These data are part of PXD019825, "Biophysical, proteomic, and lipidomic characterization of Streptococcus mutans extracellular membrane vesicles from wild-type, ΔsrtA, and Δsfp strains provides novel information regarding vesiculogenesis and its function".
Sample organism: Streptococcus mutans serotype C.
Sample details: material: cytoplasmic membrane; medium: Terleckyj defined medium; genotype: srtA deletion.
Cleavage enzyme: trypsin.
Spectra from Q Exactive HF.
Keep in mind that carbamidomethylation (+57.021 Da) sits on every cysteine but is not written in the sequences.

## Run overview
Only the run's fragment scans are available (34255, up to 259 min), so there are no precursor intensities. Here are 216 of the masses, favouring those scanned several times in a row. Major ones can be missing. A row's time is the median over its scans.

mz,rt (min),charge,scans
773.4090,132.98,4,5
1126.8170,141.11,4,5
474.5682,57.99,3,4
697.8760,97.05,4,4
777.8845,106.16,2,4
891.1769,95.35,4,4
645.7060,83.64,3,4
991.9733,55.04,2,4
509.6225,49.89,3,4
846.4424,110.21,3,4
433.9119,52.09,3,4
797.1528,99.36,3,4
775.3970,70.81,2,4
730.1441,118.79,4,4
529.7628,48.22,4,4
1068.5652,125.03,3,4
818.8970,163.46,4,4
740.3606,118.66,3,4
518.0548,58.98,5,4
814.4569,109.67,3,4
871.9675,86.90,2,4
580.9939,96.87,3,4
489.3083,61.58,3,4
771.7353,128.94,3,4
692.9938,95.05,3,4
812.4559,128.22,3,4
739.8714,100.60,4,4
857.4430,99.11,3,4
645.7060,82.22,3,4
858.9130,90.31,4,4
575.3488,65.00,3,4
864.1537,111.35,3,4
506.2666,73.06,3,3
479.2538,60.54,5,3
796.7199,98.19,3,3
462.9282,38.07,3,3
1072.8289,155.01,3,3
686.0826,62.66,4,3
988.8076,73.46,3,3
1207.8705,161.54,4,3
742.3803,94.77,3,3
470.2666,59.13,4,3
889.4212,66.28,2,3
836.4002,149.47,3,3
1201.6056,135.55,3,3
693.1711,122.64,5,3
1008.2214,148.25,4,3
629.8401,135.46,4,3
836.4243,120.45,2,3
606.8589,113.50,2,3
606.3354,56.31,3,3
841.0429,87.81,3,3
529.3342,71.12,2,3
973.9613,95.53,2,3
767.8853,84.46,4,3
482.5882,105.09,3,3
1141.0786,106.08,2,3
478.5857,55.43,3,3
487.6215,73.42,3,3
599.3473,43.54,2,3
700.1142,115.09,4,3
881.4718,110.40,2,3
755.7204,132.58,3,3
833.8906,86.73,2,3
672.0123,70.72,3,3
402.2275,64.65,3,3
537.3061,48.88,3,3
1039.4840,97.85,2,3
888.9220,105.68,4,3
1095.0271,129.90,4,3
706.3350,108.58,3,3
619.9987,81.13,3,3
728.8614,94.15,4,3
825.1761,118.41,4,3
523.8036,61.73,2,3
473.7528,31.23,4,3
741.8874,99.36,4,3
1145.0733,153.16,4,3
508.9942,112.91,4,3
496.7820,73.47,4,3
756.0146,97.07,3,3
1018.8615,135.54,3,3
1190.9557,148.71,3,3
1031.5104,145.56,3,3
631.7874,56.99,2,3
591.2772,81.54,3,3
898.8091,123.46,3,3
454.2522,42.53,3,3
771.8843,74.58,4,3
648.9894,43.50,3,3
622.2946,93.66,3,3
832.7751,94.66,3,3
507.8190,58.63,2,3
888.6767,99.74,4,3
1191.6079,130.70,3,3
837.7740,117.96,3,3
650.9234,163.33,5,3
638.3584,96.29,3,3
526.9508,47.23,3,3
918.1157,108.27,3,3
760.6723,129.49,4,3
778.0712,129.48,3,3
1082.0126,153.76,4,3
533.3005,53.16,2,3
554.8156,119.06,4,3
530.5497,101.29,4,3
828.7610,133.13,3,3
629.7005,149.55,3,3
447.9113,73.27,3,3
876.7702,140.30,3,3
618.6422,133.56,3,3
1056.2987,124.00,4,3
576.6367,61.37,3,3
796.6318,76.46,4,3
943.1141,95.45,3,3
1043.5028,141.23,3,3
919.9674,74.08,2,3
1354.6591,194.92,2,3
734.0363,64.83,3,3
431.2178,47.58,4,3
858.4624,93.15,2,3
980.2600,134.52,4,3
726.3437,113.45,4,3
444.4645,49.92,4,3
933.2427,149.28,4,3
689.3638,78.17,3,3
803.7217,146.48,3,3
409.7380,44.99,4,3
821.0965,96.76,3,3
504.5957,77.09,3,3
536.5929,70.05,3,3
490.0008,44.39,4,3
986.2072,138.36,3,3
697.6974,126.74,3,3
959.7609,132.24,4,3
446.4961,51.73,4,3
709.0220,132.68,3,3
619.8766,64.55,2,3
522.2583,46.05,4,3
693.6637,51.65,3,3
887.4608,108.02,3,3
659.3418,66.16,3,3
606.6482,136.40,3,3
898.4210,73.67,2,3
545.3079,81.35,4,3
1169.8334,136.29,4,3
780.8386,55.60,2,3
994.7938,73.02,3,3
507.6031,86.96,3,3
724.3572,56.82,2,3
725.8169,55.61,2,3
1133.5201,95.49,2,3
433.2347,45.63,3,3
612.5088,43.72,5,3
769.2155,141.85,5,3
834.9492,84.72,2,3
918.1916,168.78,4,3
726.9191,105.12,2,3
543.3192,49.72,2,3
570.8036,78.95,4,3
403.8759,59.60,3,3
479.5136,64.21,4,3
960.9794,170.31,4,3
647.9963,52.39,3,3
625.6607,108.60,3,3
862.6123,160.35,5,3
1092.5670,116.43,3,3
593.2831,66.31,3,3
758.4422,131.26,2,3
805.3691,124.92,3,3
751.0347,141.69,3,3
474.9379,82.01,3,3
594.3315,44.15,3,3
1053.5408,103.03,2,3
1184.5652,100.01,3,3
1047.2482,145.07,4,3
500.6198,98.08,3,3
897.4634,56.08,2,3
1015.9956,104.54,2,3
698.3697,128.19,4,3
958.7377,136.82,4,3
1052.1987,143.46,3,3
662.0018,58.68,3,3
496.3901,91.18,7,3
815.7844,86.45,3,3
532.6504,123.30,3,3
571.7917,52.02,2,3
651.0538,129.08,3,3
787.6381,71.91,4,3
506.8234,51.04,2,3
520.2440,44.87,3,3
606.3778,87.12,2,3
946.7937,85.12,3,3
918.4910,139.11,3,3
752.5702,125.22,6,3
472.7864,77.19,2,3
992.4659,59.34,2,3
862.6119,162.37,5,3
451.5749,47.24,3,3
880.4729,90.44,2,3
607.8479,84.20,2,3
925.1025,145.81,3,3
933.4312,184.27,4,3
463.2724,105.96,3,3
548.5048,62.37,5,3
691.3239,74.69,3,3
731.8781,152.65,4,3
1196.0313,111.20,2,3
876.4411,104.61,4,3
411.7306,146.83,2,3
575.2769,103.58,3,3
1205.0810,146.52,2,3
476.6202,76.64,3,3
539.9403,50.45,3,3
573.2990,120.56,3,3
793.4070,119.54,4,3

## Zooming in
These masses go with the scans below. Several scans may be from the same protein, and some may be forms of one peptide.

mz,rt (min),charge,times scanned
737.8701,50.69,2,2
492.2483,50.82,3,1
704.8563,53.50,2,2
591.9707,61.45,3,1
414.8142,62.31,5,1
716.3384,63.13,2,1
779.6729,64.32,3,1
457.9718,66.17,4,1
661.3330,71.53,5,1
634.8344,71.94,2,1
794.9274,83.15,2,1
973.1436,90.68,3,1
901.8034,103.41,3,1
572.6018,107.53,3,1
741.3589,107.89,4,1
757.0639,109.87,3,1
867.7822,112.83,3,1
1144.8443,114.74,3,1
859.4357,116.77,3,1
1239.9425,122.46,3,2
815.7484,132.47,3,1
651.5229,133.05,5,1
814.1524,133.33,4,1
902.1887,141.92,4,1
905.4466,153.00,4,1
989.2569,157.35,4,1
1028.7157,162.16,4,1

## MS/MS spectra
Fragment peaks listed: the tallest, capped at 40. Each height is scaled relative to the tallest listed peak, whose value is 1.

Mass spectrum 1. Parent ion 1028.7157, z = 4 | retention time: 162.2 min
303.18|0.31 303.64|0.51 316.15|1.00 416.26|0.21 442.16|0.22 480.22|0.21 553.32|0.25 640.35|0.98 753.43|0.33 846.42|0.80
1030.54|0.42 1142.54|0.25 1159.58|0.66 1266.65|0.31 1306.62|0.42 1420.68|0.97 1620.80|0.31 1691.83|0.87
First choice: SLDYYQDFYDSFGNNAEFMIASLNFENYLSHLQR
Confidence: high, 90%
From: Aminoacyltransferase FemA (IGS65_004445, A0AAX1K4X7)
Assigned peaks:
* 303.18 = y2
* 316.15 = b3
* 416.26 = y3
* 442.16 = internal DYY
* 553.32 = y4
* 640.35 = y5
* 753.43 = y6
* 846.42 = y14 2+
* 1030.54 = y8
* 1142.54 = y9-NH3
* 1159.58 = y9
* 1306.62 = y10
* 1420.68 = y11
* 1620.80 = y13
* 1691.83 = y14

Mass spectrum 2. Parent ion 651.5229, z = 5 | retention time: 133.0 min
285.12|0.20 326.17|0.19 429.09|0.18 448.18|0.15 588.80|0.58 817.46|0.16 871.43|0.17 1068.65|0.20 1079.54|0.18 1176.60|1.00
First choice: NSTYPIDLIVSHMSEINYPDFSYLLGHK
Confidence: low, 60%
From: RgpFc protein (rgpF, Q8DUS1), if the peptide is right
Assigned peaks:
* 285.12 = b3-H2O
* 326.17 = internal PID
* 448.18 = b4-H2O
* 588.80 = y10 2+
* 817.46 = y7
* 1079.54 = y9
* 1176.60 = y10

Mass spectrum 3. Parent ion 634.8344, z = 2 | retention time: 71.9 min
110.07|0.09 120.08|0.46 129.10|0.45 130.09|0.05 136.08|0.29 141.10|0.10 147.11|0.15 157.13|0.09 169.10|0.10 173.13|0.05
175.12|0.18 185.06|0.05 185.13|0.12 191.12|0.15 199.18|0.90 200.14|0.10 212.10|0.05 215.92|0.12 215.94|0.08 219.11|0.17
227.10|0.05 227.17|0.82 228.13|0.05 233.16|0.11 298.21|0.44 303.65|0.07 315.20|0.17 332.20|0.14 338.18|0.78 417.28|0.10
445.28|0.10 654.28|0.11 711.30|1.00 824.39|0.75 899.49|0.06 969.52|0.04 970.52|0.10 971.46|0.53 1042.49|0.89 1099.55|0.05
First choice: LLAFIGNSDYR
Confidence: very high, 99%
From: RgpG (rgpG, Q9XDW8)
Assigned peaks:
* 120.08 = F immonium
* 136.08 = Y immonium
* 157.13 = internal LA-CO
* 175.12 = y1
* 185.13 = internal LA
* 191.12 = internal AF-CO
* 199.18 = a2
* 219.11 = internal AF
* 227.17 = b2
* 298.21 = b3
* 332.20 = internal LAF
* 338.18 = y2
* 417.28 = a4
* 445.28 = b4
* 654.28 = y5
* 711.30 = y6
* 824.39 = y7
* 971.46 = y8
* 1042.49 = y9

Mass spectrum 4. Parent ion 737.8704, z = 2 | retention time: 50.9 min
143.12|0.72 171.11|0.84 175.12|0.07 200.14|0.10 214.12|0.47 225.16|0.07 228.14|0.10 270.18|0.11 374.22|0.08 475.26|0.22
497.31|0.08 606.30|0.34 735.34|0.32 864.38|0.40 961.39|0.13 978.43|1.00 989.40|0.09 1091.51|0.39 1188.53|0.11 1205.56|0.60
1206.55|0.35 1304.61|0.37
First choice: AVVNLNEEMTQAR
Confidence: very high, 99%
From: Endonuclease MutS2 (mutS2, Q8DSD1)
Assigned peaks:
* 143.12 = a2
* 171.11 = b2
* 175.12 = y1
* 200.14 = internal NL-CO
* 214.12 = internal VN
* 228.14 = internal NL
* 270.18 = b3
* 374.22 = y3
* 475.26 = y4
* 497.31 = b5
* 606.30 = y5
* 735.34 = y6
* 864.38 = y7
* 961.39 = y8-NH3
* 978.43 = y8
* 1091.51 = y9
* 1188.53 = y10-NH3
* 1205.56 = y10
* 1304.61 = y11

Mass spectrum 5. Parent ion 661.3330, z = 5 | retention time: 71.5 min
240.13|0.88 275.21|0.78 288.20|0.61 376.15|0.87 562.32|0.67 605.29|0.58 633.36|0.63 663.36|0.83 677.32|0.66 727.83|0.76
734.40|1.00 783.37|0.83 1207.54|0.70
First choice: EKGALELVIKPYDTYQTFDGDGQATSAEKK
Confidence: low, 60%
From: Aminoacyltransferase FemA (IGS65_004445, A0AAX1K4X7), if the peptide is right
Assigned peaks:
* 240.13 = b2-H2O
* 275.21 = y2
* 376.15 = internal PYD
* 562.32 = y5
* 663.36 = y6
* 677.32 = y13 2+
* 727.83 = y14 2+
* 734.40 = y7

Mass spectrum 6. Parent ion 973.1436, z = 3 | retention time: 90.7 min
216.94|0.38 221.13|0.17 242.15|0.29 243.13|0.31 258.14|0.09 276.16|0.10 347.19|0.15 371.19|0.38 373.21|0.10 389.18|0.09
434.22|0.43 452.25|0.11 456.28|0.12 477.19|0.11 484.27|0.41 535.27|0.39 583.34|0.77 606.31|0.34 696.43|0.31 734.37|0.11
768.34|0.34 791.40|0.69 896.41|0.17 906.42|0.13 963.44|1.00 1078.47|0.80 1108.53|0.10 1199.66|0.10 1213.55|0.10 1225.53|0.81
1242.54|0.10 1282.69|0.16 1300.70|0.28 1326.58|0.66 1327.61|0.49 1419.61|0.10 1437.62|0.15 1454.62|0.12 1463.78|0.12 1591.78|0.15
First choice: GALELVIKPYDTYQTFDGDGQATSAEK
Confidence: very high, 99%
From: Aminoacyltransferase FemA (IGS65_004445, A0AAX1K4X7)
Assigned peaks:
* 242.15 = b3
* 243.13 = internal LE
* 258.14 = y2-H2O
* 276.16 = y2
* 347.19 = y3
* 371.19 = b4
* 434.22 = y4
* 456.28 = a5
* 477.19 = internal PYDT
* 484.27 = b5
* 535.27 = y5
* 583.34 = b6
* 606.31 = y6
* 696.43 = b7
* 734.37 = y7
* 791.40 = y8
* 906.42 = y9
* 963.44 = y10
* 1078.47 = y11
* 1199.66 = b11
* 1225.53 = y12
* 1282.69 = b12-H2O
* 1300.70 = b12
* 1326.58 = y13
* 1437.62 = y14-NH3
* 1454.62 = y14
* 1463.78 = b13

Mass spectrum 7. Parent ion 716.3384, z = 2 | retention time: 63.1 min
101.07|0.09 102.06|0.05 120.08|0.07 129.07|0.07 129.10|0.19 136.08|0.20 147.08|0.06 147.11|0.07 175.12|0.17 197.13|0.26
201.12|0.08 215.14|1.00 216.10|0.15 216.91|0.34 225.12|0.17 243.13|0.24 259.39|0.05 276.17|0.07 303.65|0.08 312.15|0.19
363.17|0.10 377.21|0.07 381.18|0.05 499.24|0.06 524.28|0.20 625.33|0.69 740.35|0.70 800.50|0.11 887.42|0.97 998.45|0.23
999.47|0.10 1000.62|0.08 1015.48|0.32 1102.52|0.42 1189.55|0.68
First choice: ELSSQFDTFTTR
Confidence: very high, 99%
From: Aminoacyltransferase FemA (IGS65_004445, A0AAX1K4X7)
Assigned peaks:
* 101.07 = Q immonium
* 102.06 = a1
* 120.08 = F immonium
* 175.12 = y1
* 201.12 = internal LS
* 215.14 = a2
* 216.10 = internal SQ
* 225.12 = b2-H2O
* 243.13 = b2
* 276.17 = y2
* 312.15 = b3-H2O
* 363.17 = internal SQF
* 377.21 = y3
* 499.24 = y8-H2O 2+
* 524.28 = y4
* 625.33 = y5
* 740.35 = y6
* 887.42 = y7
* 998.45 = y8-NH3
* 1015.48 = y8
* 1102.52 = y9
* 1189.55 = y10

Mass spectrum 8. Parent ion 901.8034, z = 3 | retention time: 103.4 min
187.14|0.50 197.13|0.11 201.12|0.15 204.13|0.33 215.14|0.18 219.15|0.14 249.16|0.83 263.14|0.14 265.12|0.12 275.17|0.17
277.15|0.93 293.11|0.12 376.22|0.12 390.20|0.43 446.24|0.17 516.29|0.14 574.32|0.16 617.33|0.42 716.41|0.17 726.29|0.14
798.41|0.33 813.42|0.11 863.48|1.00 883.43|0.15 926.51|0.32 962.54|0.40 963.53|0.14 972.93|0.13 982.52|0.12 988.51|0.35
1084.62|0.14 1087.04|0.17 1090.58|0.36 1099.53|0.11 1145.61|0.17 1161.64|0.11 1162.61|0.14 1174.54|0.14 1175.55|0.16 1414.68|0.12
First choice: KAEIEEILSANSQEAQVFVTGNIGR
Confidence: high, 90%
From: RgpFc protein (rgpF, Q8DUS1)
Assigned peaks:
* 277.15 = b5-H2O 2+
* 516.29 = y5
* 617.33 = y6
* 716.41 = y7
* 798.41 = b15-H2O 2+
* 813.42 = b7
* 863.48 = y8
* 926.51 = b8
* 962.54 = y9
* 1161.64 = y11

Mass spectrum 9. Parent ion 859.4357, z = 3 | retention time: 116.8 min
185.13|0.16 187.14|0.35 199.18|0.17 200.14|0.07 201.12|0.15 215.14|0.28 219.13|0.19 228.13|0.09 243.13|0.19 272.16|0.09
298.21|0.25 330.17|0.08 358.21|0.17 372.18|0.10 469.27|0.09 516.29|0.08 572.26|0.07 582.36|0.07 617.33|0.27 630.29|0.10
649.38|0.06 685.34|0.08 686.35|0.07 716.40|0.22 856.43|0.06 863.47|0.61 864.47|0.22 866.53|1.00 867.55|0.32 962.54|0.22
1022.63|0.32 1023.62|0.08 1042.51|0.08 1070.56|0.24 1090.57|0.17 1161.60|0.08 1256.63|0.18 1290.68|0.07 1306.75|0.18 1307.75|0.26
First choice: AEIEEILSANSQEAQVFVTGNIGR isolated at M+1
Confidence: moderate, 65%
Alternative assignments: AEIEEILSAN(+0.98)SQEAQVFVTGNIGR (very low, 20%); AEIEEILSANSQ(+0.98)EAQVFVTGNIGR (very low, 5%)
Either deamidation, or the instrument picked a heavier isotope.
From: RgpFc protein (rgpF, Q8DUS1)
Assigned peaks, taking the likeliest candidate:
* 272.16 = internal LSA
* 372.18 = internal EIE
* 516.29 = y5
* 572.26 = b5
* 617.33 = y6
* 685.34 = b6
* 716.40 = y7
* 863.47 = y8
* 962.54 = y9
* 1290.68 = y12

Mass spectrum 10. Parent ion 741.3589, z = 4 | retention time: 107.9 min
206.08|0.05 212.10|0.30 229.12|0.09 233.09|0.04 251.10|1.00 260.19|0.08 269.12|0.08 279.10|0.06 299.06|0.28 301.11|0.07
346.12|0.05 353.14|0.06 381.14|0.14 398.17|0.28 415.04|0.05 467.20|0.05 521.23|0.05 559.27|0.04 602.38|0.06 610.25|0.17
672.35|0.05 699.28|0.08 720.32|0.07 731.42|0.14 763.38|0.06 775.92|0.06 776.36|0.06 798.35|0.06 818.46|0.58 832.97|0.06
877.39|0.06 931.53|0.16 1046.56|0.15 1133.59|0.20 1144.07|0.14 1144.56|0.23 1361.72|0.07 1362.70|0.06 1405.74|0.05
First choice: DYPNGEPDWHYVKDLSDISEQTLLK
Confidence: high, 90%
From: Aminoacyltransferase FemA (IGS65_004445, A0AAX1K4X7)
Assigned peaks:
* 212.10 = internal PN
* 229.12 = internal DL
* 251.10 = a2
* 260.19 = y2
* 269.12 = internal PNG
* 279.10 = b2
* 301.11 = internal NGE
* 398.17 = internal PNGE
* 602.38 = y5
* 610.25 = internal PNGEPD
* 672.35 = y12-H2O 2+
* 731.42 = y6
* 798.35 = internal PDWHYV
* 818.46 = y7
* 931.53 = y8
* 1046.56 = y9
* 1133.59 = y10
* 1144.07 = y19 2+
* 1144.56 = y19 2+ isotope
* 1361.72 = y12

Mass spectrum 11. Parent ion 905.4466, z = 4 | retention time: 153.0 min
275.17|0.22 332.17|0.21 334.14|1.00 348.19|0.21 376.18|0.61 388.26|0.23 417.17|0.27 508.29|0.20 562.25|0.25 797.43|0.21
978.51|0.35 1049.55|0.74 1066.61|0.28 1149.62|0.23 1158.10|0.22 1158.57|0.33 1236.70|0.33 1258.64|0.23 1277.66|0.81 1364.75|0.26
First choice: DIFADIGDEQSIEQSLSTFSSHMTHIVEILQK
Confidence: low, 60%
From: Endonuclease MutS2 (mutS2, Q8DSD1), if the peptide is right
Assigned peaks:
* 275.17 = y2
* 334.14 = internal FAD
* 348.19 = a3
* 376.18 = b3
* 388.26 = y3
* 562.25 = b5
* 1158.10 = y20 2+

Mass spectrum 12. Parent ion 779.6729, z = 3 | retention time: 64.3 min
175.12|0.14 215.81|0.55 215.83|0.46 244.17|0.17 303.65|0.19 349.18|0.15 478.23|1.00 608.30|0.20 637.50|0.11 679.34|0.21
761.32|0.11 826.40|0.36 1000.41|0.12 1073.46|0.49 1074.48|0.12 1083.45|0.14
First choice: MLHANGGGFDTYSCFAYSNPK
Confidence: high, 90%
From: Serine hydrolase (IGS65_003695, A0AAX1K4A0)
Assigned peaks:
* 244.17 = y2
* 303.65 = b6-H2O 2+
* 608.30 = y5
* 679.34 = y6
* 826.40 = y7
* 1000.41 = b10
* 1073.46 = y9
* 1083.45 = b11-H2O

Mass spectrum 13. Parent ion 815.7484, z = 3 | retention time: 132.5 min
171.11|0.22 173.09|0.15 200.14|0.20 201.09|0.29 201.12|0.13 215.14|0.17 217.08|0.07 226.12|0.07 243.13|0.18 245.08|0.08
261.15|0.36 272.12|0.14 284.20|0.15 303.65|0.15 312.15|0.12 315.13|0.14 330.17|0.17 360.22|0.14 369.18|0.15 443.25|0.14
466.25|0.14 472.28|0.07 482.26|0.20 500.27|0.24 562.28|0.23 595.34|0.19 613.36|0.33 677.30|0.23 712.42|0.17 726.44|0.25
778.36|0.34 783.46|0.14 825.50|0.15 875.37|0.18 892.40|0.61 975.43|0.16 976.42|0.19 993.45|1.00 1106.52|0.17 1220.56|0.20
First choice: LGLSEIIVAEAENLTNTDSDVNK
Confidence: very high, 99%
From: Endonuclease MutS2 (mutS2, Q8DSD1)
Assigned peaks:
* 171.11 = b2
* 173.09 = internal AE-CO
* 201.09 = internal AE
* 201.12 = internal LS
* 215.14 = internal LT
* 217.08 = internal SE
* 243.13 = internal EI
* 261.15 = y2
* 272.12 = internal AEA
* 284.20 = b3
* 312.15 = internal LSE-H2O
* 315.13 = internal AEN
* 330.17 = internal LSE
* 360.22 = y3
* 443.25 = internal LSEI
* 472.28 = a5
* 482.26 = b5-H2O
* 500.27 = b5
* 562.28 = y5
* 595.34 = b6-H2O
* 613.36 = b6
* 677.30 = y6
* 726.44 = b7
* 778.36 = y7
* 825.50 = b8
* 875.37 = y8-NH3
* 892.40 = y8
* 975.43 = y9-H2O
* 976.42 = y9-NH3
* 993.45 = y9
* 1106.52 = y10
* 1220.56 = y11

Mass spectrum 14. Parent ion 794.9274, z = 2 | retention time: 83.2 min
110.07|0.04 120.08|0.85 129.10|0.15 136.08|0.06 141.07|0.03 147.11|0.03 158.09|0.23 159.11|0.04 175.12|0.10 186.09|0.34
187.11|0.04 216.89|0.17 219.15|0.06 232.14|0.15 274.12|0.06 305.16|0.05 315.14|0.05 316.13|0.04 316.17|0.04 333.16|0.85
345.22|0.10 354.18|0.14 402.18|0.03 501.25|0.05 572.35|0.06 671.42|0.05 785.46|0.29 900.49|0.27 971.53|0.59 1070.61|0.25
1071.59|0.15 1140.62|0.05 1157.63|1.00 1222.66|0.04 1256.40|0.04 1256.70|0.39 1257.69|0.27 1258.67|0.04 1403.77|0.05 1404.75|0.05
First choice: NAFVSVADNVNIIGR
Confidence: very high, 99%
From: DUF2179 domain-containing protein (SMU_2100c, Q8DRW0)
Assigned peaks:
* 120.08 = F immonium
* 158.09 = a2
* 159.11 = internal VS-CO
* 175.12 = y1
* 186.09 = b2
* 187.11 = internal VS
* 232.14 = y2
* 305.16 = a3
* 315.14 = b3-H2O
* 316.13 = b3-NH3
* 333.16 = b3
* 345.22 = y3
* 501.25 = b5-H2O
* 572.35 = y5
* 671.42 = y6
* 785.46 = y7
* 900.49 = y8
* 971.53 = y9
* 1070.61 = y10
* 1157.63 = y11
* 1256.70 = y12
* 1403.77 = y13

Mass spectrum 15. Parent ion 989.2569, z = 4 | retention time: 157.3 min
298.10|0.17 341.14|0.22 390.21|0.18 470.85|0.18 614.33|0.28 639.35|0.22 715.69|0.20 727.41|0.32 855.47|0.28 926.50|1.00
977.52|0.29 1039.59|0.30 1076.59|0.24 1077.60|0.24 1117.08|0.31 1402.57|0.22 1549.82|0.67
First choice: EADFWAGQSWREELIDMLVKPADNILAQLQQNPK
Confidence: low, 60%
From: RgpFc protein (rgpF, Q8DUS1), if the peptide is right
Assigned peaks:
* 298.10 = b3-H2O
* 614.33 = y5
* 727.41 = y6
* 855.47 = y7
* 926.50 = y8
* 1039.59 = y9
* 1549.82 = y14

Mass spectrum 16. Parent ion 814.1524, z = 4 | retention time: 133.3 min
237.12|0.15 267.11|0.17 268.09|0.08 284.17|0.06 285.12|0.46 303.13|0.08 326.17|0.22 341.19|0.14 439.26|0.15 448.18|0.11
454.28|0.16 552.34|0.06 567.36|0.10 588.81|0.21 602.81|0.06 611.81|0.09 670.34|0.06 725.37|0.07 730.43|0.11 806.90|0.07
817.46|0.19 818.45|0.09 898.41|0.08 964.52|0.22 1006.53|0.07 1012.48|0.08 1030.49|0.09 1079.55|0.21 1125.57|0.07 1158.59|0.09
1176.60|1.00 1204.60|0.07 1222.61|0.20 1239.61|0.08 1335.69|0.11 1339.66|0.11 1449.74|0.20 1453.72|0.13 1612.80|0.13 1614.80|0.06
First choice: NSTYPIDLIVSHMSEINYPDFSYLLGHK
Confidence: high, 90%
From: RgpFc protein (rgpF, Q8DUS1)
Assigned peaks:
* 284.17 = y2
* 285.12 = b3-H2O
* 303.13 = b3
* 326.17 = internal PID
* 341.19 = y3
* 439.26 = internal PIDL
* 448.18 = b4-H2O
* 454.28 = y4
* 552.34 = internal PIDLI
* 567.36 = y5
* 588.81 = y10 2+
* 670.34 = y11 2+
* 730.43 = y6
* 817.46 = y7
* 964.52 = y8
* 1030.49 = b18-H2O 2+
* 1079.55 = y9
* 1158.59 = y10-H2O
* 1176.60 = y10
* 1339.66 = y11
* 1453.72 = y12

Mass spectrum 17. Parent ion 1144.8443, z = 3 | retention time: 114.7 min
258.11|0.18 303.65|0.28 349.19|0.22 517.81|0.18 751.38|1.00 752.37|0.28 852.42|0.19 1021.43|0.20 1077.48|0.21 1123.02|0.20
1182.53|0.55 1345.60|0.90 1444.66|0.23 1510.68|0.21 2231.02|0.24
First choice: NQFGNDMTISEMQEYSLVYSENTPAYAMAK
Confidence: low, 60%
From: Serine hydrolase (IGS65_004845, A0AAX1JYJ1), if the peptide is right
Assigned peaks:
* 258.11 = internal QE
* 349.19 = y3
* 751.38 = y7
* 852.42 = y8
* 1021.43 = b9
* 1077.48 = y10-H2O
* 1182.53 = y11
* 1345.60 = y12
* 1444.66 = y13

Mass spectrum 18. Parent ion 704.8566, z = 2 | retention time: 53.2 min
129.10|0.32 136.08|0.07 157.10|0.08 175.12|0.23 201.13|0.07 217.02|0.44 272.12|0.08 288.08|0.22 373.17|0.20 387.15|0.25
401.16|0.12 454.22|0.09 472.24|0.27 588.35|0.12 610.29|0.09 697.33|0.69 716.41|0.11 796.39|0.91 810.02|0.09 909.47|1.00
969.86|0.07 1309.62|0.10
First choice: VGDDIIVSSYGQR
Confidence: very high, 99%
From: Endonuclease MutS2 (mutS2, Q8DSD1)
Assigned peaks:
* 129.10 = a2
* 136.08 = Y immonium
* 157.10 = b2
* 175.12 = y1
* 272.12 = b3
* 288.08 = internal GDD
* 387.15 = b4
* 401.16 = internal GDDI
* 610.29 = y5
* 697.33 = y6
* 796.39 = y7
* 909.47 = y8
* 1309.62 = y12

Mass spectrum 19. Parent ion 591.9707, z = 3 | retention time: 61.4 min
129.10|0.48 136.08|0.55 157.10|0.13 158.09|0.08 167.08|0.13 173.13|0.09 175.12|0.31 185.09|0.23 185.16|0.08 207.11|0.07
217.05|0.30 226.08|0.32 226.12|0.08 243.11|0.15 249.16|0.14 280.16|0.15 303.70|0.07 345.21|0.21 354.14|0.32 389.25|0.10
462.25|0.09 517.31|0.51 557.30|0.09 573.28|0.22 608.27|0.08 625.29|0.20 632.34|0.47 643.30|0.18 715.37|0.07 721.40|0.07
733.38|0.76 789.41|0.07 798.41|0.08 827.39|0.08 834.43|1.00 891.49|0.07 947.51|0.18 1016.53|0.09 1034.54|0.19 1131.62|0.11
First choice: ENQASLPSLTTDQTIR
Confidence: very high, 99%
From: Endonuclease MutS2 (mutS2, Q8DSD1)
Assigned peaks:
* 157.10 = internal PS-CO
* 158.09 = y1-NH3
* 167.08 = internal PS-H2O
* 175.12 = y1
* 185.09 = internal PS
* 226.08 = b2-H2O
* 243.11 = internal NQ
* 354.14 = b3-H2O
* 389.25 = y3
* 517.31 = y4
* 557.30 = y10-H2O 2+
* 625.29 = b6-H2O
* 632.34 = y5
* 643.30 = b6
* 715.37 = y6-H2O
* 733.38 = y6
* 827.39 = b8
* 834.43 = y7
* 947.51 = y8
* 1016.53 = y9-H2O
* 1034.54 = y9

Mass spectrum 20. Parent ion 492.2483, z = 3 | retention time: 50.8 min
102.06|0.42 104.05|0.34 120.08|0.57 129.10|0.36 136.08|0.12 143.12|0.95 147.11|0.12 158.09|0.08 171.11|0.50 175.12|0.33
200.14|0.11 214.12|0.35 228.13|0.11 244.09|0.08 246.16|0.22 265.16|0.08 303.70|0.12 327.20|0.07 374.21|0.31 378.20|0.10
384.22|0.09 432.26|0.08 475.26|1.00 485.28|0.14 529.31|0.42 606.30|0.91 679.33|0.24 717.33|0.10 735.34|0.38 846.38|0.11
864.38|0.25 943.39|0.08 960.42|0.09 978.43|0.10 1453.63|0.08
The same neutral mass as scan 4, at another charge and at about the same time. Shared peaks include scan 4's b2, y1, y3, y4, y5, y6, y7 and y8.
First choice: AVVNLNEEMTQAR
Confidence: very high, 99%
From: Endonuclease MutS2 (mutS2, Q8DSD1)
Assigned peaks:
* 102.06 = E immonium
* 104.05 = M immonium
* 143.12 = a2
* 158.09 = y1-NH3
* 171.11 = b2
* 175.12 = y1
* 200.14 = internal NL-CO
* 214.12 = internal VN
* 228.13 = internal NL
* 244.09 = internal NE
* 246.16 = y2
* 327.20 = internal VNL
* 374.21 = y3
* 384.22 = b4
* 475.26 = y4
* 606.30 = y5
* 717.33 = y6-H2O
* 735.34 = y6
* 846.38 = y7-H2O
* 864.38 = y7
* 960.42 = y8-H2O
* 978.43 = y8

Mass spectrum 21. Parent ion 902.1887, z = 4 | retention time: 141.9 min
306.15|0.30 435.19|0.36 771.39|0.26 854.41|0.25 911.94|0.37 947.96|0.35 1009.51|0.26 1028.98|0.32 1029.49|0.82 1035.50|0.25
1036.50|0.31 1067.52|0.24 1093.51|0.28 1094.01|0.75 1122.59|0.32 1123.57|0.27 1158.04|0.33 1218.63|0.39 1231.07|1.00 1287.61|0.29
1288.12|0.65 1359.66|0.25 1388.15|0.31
First choice: SFAEIADVAQIFQEYASFGFGHSQDISESLRR
Confidence: low, 60%
From: Endonuclease MutS2 (mutS2, Q8DSD1), if the peptide is right
Assigned peaks:
* 306.15 = b3
* 435.19 = b4
* 911.94 = y16 2+
* 1028.98 = y18 2+
* 1093.51 = y19 2+
* 1231.07 = y21 2+
* 1287.61 = y22 2+

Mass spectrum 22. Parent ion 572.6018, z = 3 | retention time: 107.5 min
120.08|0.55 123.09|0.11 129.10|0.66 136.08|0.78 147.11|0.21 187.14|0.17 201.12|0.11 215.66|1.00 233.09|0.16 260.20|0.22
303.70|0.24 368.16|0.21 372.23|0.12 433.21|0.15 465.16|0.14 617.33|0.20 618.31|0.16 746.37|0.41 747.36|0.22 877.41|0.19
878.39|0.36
First choice: YGFIDEIMENNELK isolated at M+1
Confidence: low, 50%
Alternative assignments: YGFIDEIMENN(+0.98)ELK (very low, 15%); YGFIDEIMEN(+0.98)NELK (very low, 15%)
From: ATP-dependent Clp protease proteolytic subunit (clpP, Q8DST7)
Assigned peaks, taking the likeliest candidate:
* 120.08 = F immonium
* 129.10 = y1-H2O
* 136.08 = Y immonium
* 147.11 = y1
* 260.20 = y2
* 368.16 = b3
* 433.21 = internal GFID
* 617.33 = y5
* 746.37 = y6
* 877.41 = y7

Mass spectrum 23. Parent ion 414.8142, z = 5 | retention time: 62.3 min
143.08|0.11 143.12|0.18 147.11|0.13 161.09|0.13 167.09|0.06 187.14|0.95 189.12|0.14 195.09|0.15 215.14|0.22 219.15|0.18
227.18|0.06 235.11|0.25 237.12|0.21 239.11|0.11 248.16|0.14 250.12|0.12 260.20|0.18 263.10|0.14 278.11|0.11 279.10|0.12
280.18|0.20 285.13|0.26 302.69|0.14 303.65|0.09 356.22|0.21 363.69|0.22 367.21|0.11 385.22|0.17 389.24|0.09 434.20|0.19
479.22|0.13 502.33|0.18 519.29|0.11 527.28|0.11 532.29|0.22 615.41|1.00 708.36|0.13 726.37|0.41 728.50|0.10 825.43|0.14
First choice: LKNYLSTYDFVGHFHTK
Confidence: high, 90%
From: RgpFc protein (rgpF, Q8DUS1)
Assigned peaks:
* 147.11 = y1
* 248.16 = y2
* 363.69 = y6 2+
* 367.21 = y3-H2O
* 385.22 = y3
* 519.29 = b4
* 532.29 = y4
* 708.36 = y6-H2O
* 726.37 = y6
* 825.43 = y7

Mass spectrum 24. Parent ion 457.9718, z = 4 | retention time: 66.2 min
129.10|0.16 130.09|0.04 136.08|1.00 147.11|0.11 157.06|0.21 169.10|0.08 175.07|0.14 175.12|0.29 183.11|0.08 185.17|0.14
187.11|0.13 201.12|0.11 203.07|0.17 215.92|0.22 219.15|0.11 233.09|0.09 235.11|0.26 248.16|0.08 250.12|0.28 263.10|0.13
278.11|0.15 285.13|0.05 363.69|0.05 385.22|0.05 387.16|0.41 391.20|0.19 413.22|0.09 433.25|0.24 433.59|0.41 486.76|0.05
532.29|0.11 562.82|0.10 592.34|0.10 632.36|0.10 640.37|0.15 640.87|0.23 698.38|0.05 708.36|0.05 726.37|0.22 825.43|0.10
Against scan 23, the neutral mass is about 241.18 Da lighter. Recurring here: that scan's y1, y2, y3, y4, y6, y6 2+ and y7. Shifted by that mass: that scan's b4 to 278.11 (b2 here).
First choice: NYLSTYDFVGHFHTK
Confidence: very high, 99%
From: RgpFc protein (rgpF, Q8DUS1)
Assigned peaks:
* 129.10 = y1-H2O
* 130.09 = y1-NH3
* 136.08 = Y immonium
* 147.11 = y1
* 248.16 = y2
* 250.12 = a2
* 278.11 = b2
* 363.69 = y6 2+
* 385.22 = y3
* 391.20 = b3
* 413.22 = y7 2+
* 486.76 = y8 2+
* 532.29 = y4
* 708.36 = y6-H2O
* 726.37 = y6
* 825.43 = y7

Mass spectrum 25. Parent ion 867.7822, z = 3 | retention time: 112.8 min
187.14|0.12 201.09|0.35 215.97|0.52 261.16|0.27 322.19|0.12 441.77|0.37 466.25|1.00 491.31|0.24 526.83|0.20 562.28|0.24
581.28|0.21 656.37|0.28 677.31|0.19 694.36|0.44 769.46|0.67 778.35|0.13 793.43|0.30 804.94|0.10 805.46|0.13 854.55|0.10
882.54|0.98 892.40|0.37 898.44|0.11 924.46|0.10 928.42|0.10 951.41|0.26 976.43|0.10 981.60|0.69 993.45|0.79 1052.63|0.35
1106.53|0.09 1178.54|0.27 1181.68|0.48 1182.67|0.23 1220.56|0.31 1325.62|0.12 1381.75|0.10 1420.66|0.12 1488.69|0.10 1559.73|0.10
Against scan 13, this peptide measures about 156.10 Da heavier. Recurring here: scan 13's y2, y5, y6, y7, y8, y9, y10 and y11. Moved by the same mass: that scan's b5 to 656.37 (b6 here), b6 to 769.46 (b7 here), b7 to 882.54 (b8 here), b8 to 981.60 (b9 here).
First choice: RLGLSEIIVAEAENLTNTDSDVNK
Confidence: very high, 99%
From: Endonuclease MutS2 (mutS2, Q8DSD1)
Assigned peaks:
* 201.09 = internal AE
* 261.16 = y2
* 441.77 = b8 2+
* 491.31 = b9 2+
* 526.83 = b10 2+
* 562.28 = y5
* 656.37 = b6
* 677.31 = y6
* 769.46 = b7
* 778.35 = y7
* 804.94 = b15 2+
* 854.55 = a8
* 882.54 = b8
* 892.40 = y8
* 976.43 = y9-NH3
* 981.60 = b9
* 993.45 = y9
* 1052.63 = b10
* 1106.53 = y10
* 1181.68 = b11
* 1220.56 = y11
* 1381.75 = b13
* 1420.66 = y13

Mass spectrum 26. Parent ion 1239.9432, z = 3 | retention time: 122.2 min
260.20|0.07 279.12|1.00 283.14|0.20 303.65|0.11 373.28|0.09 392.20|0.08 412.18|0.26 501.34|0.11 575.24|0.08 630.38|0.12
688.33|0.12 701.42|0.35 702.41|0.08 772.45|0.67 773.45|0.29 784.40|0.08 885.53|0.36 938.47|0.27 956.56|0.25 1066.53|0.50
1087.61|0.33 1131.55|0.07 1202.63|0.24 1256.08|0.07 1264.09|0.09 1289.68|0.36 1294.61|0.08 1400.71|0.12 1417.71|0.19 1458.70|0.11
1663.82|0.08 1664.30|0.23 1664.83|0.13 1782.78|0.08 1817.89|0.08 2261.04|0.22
First choice: FMLPNAEYLIHQPMGGTGGGTQQSDMAIAAEQLLK
Confidence: high, 90%
From: ATP-dependent Clp protease proteolytic subunit (clpP, Q8DST7)
Assigned peaks:
* 260.20 = y2
* 279.12 = b2
* 283.14 = internal PNA
* 373.28 = y3
* 392.20 = b3
* 412.18 = internal PNAE
* 501.34 = y4
* 575.24 = internal PNAEY
* 630.38 = y5
* 688.33 = internal PNAEYL
* 701.42 = y6
* 772.45 = y7
* 885.53 = y8
* 956.56 = y9
* 1087.61 = y10
* 1202.63 = y11
* 1289.68 = y12
* 1400.71 = y13-NH3
* 1417.71 = y13
* 1663.82 = y32 2+
* 1817.89 = y18

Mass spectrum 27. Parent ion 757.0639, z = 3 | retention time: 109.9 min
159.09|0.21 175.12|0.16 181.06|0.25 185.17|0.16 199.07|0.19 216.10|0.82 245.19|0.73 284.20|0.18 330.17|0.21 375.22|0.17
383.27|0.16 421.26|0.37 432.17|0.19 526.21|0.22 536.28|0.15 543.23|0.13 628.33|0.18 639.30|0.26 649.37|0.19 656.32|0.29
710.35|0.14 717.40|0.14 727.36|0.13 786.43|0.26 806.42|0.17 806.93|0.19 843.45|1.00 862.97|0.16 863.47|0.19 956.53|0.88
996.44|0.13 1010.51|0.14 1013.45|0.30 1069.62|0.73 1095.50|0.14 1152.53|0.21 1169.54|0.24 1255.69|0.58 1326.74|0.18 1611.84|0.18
First choice: SQTDIIGNNAWLLGHIDFVR
Confidence: very high, 99%
From: Endonuclease MutS2 (mutS2, Q8DSD1)
Assigned peaks:
* 159.09 = W immonium
* 175.12 = y1
* 199.07 = b2-NH3
* 216.10 = b2
* 284.20 = internal IIG
* 330.17 = internal TDI
* 421.26 = y3
* 432.17 = b4
* 536.28 = y4
* 649.37 = y5
* 786.43 = y6
* 806.42 = y14 2+
* 806.93 = y14 2+ isotope
* 843.45 = y7
* 862.97 = y15 2+
* 863.47 = y15 2+ isotope
* 956.53 = y8
* 1069.62 = y9
* 1255.69 = y10
* 1326.74 = y11
* 1611.84 = y14

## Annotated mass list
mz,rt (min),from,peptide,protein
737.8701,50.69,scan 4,AVVNLNEEMTQAR,mutS2
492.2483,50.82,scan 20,AVVNLNEEMTQAR,mutS2
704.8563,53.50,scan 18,VGDDIIVSSYGQR,mutS2
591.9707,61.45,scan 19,ENQASLPSLTTDQTIR,mutS2
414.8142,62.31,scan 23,LKNYLSTYDFVGHFHTK,rgpF
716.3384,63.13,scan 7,ELSSQFDTFTTR,Aminoacyltransferase FemA (A0AAX1K4X7)
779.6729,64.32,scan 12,MLHANGGGFDTYSCFAYSNPK,Serine hydrolase (A0AAX1K4A0)
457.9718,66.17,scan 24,NYLSTYDFVGHFHTK,rgpF
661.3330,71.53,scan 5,EKGALELVIKPYDTYQTFDGDGQATSAEKK (uncertain),"Aminoacyltransferase FemA (A0AAX1K4X7), if the peptide is right"
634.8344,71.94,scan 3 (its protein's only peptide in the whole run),LLAFIGNSDYR,rgpG (rests on one peptide)
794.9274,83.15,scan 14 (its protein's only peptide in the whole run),NAFVSVADNVNIIGR,DUF2179 domain-containing protein (Q8DRW0) (rests on one peptide)
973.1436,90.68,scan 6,GALELVIKPYDTYQTFDGDGQATSAEK,Aminoacyltransferase FemA (A0AAX1K4X7)
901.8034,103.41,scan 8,KAEIEEILSANSQEAQVFVTGNIGR,rgpF
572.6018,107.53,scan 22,YGFIDEIMENNELK isolated at M+1 (modification uncertain),clpP
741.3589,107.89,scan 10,DYPNGEPDWHYVKDLSDISEQTLLK,Aminoacyltransferase FemA (A0AAX1K4X7)
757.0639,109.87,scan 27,SQTDIIGNNAWLLGHIDFVR,mutS2
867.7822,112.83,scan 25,RLGLSEIIVAEAENLTNTDSDVNK,mutS2
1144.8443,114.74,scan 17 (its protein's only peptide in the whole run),NQFGNDMTISEMQEYSLVYSENTPAYAMAK (uncertain),"Serine hydrolase (A0AAX1JYJ1), if the peptide is right (rests on one peptide)"
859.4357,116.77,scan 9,AEIEEILSANSQEAQVFVTGNIGR isolated at M+1 (uncertain),rgpF
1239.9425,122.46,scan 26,FMLPNAEYLIHQPMGGTGGGTQQSDMAIAAEQLLK,clpP
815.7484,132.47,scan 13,LGLSEIIVAEAENLTNTDSDVNK,mutS2
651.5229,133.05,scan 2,NSTYPIDLIVSHMSEINYPDFSYLLGHK (uncertain),"rgpF, if the peptide is right"
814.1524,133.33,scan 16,NSTYPIDLIVSHMSEINYPDFSYLLGHK,rgpF
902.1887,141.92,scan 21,SFAEIADVAQIFQEYASFGFGHSQDISESLRR (uncertain),"mutS2, if the peptide is right"
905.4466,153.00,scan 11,DIFADIGDEQSIEQSLSTFSSHMTHIVEILQK (uncertain),"mutS2, if the peptide is right"
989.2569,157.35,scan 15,EADFWAGQSWREELIDMLVKPADNILAQLQQNPK (uncertain),"rgpF, if the peptide is right"
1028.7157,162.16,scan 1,SLDYYQDFYDSFGNNAEFMIASLNFENYLSHLQR,Aminoacyltransferase FemA (A0AAX1K4X7)

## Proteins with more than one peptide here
- Scans 1, 6, 7 and 10: 4 peptides of Aminoacyltransferase FemA (IGS65_004445, A0AAX1K4X7). These scans cover residues 97-123, 143-167, 215-248 and 279-290 of its 410 residues. Scan 5 may belong here too.
- Scans 4, 13, 18, 19, 20, 25 and 27: 6 peptides of Endonuclease MutS2 (mutS2, Q8DSD1). These scans cover residues 224-236, 256-275, 283-298, 490-513 and 630-642 of its 776 residues. Scans 11 and 21 may belong here too.
- Scans 8, 9, 16, 23 and 24: 5 peptides of RgpFc protein (rgpF, Q8DUS1). These scans cover residues 244-271, 324-348 and 356-372 of its 583 residues. Scans 2 and 15 may belong here too.
- Scans 22 and 26: 2 peptides of ATP-dependent Clp protease proteolytic subunit (clpP, Q8DST7). These scans cover residues 111-145 and 183-196 of its 196 residues.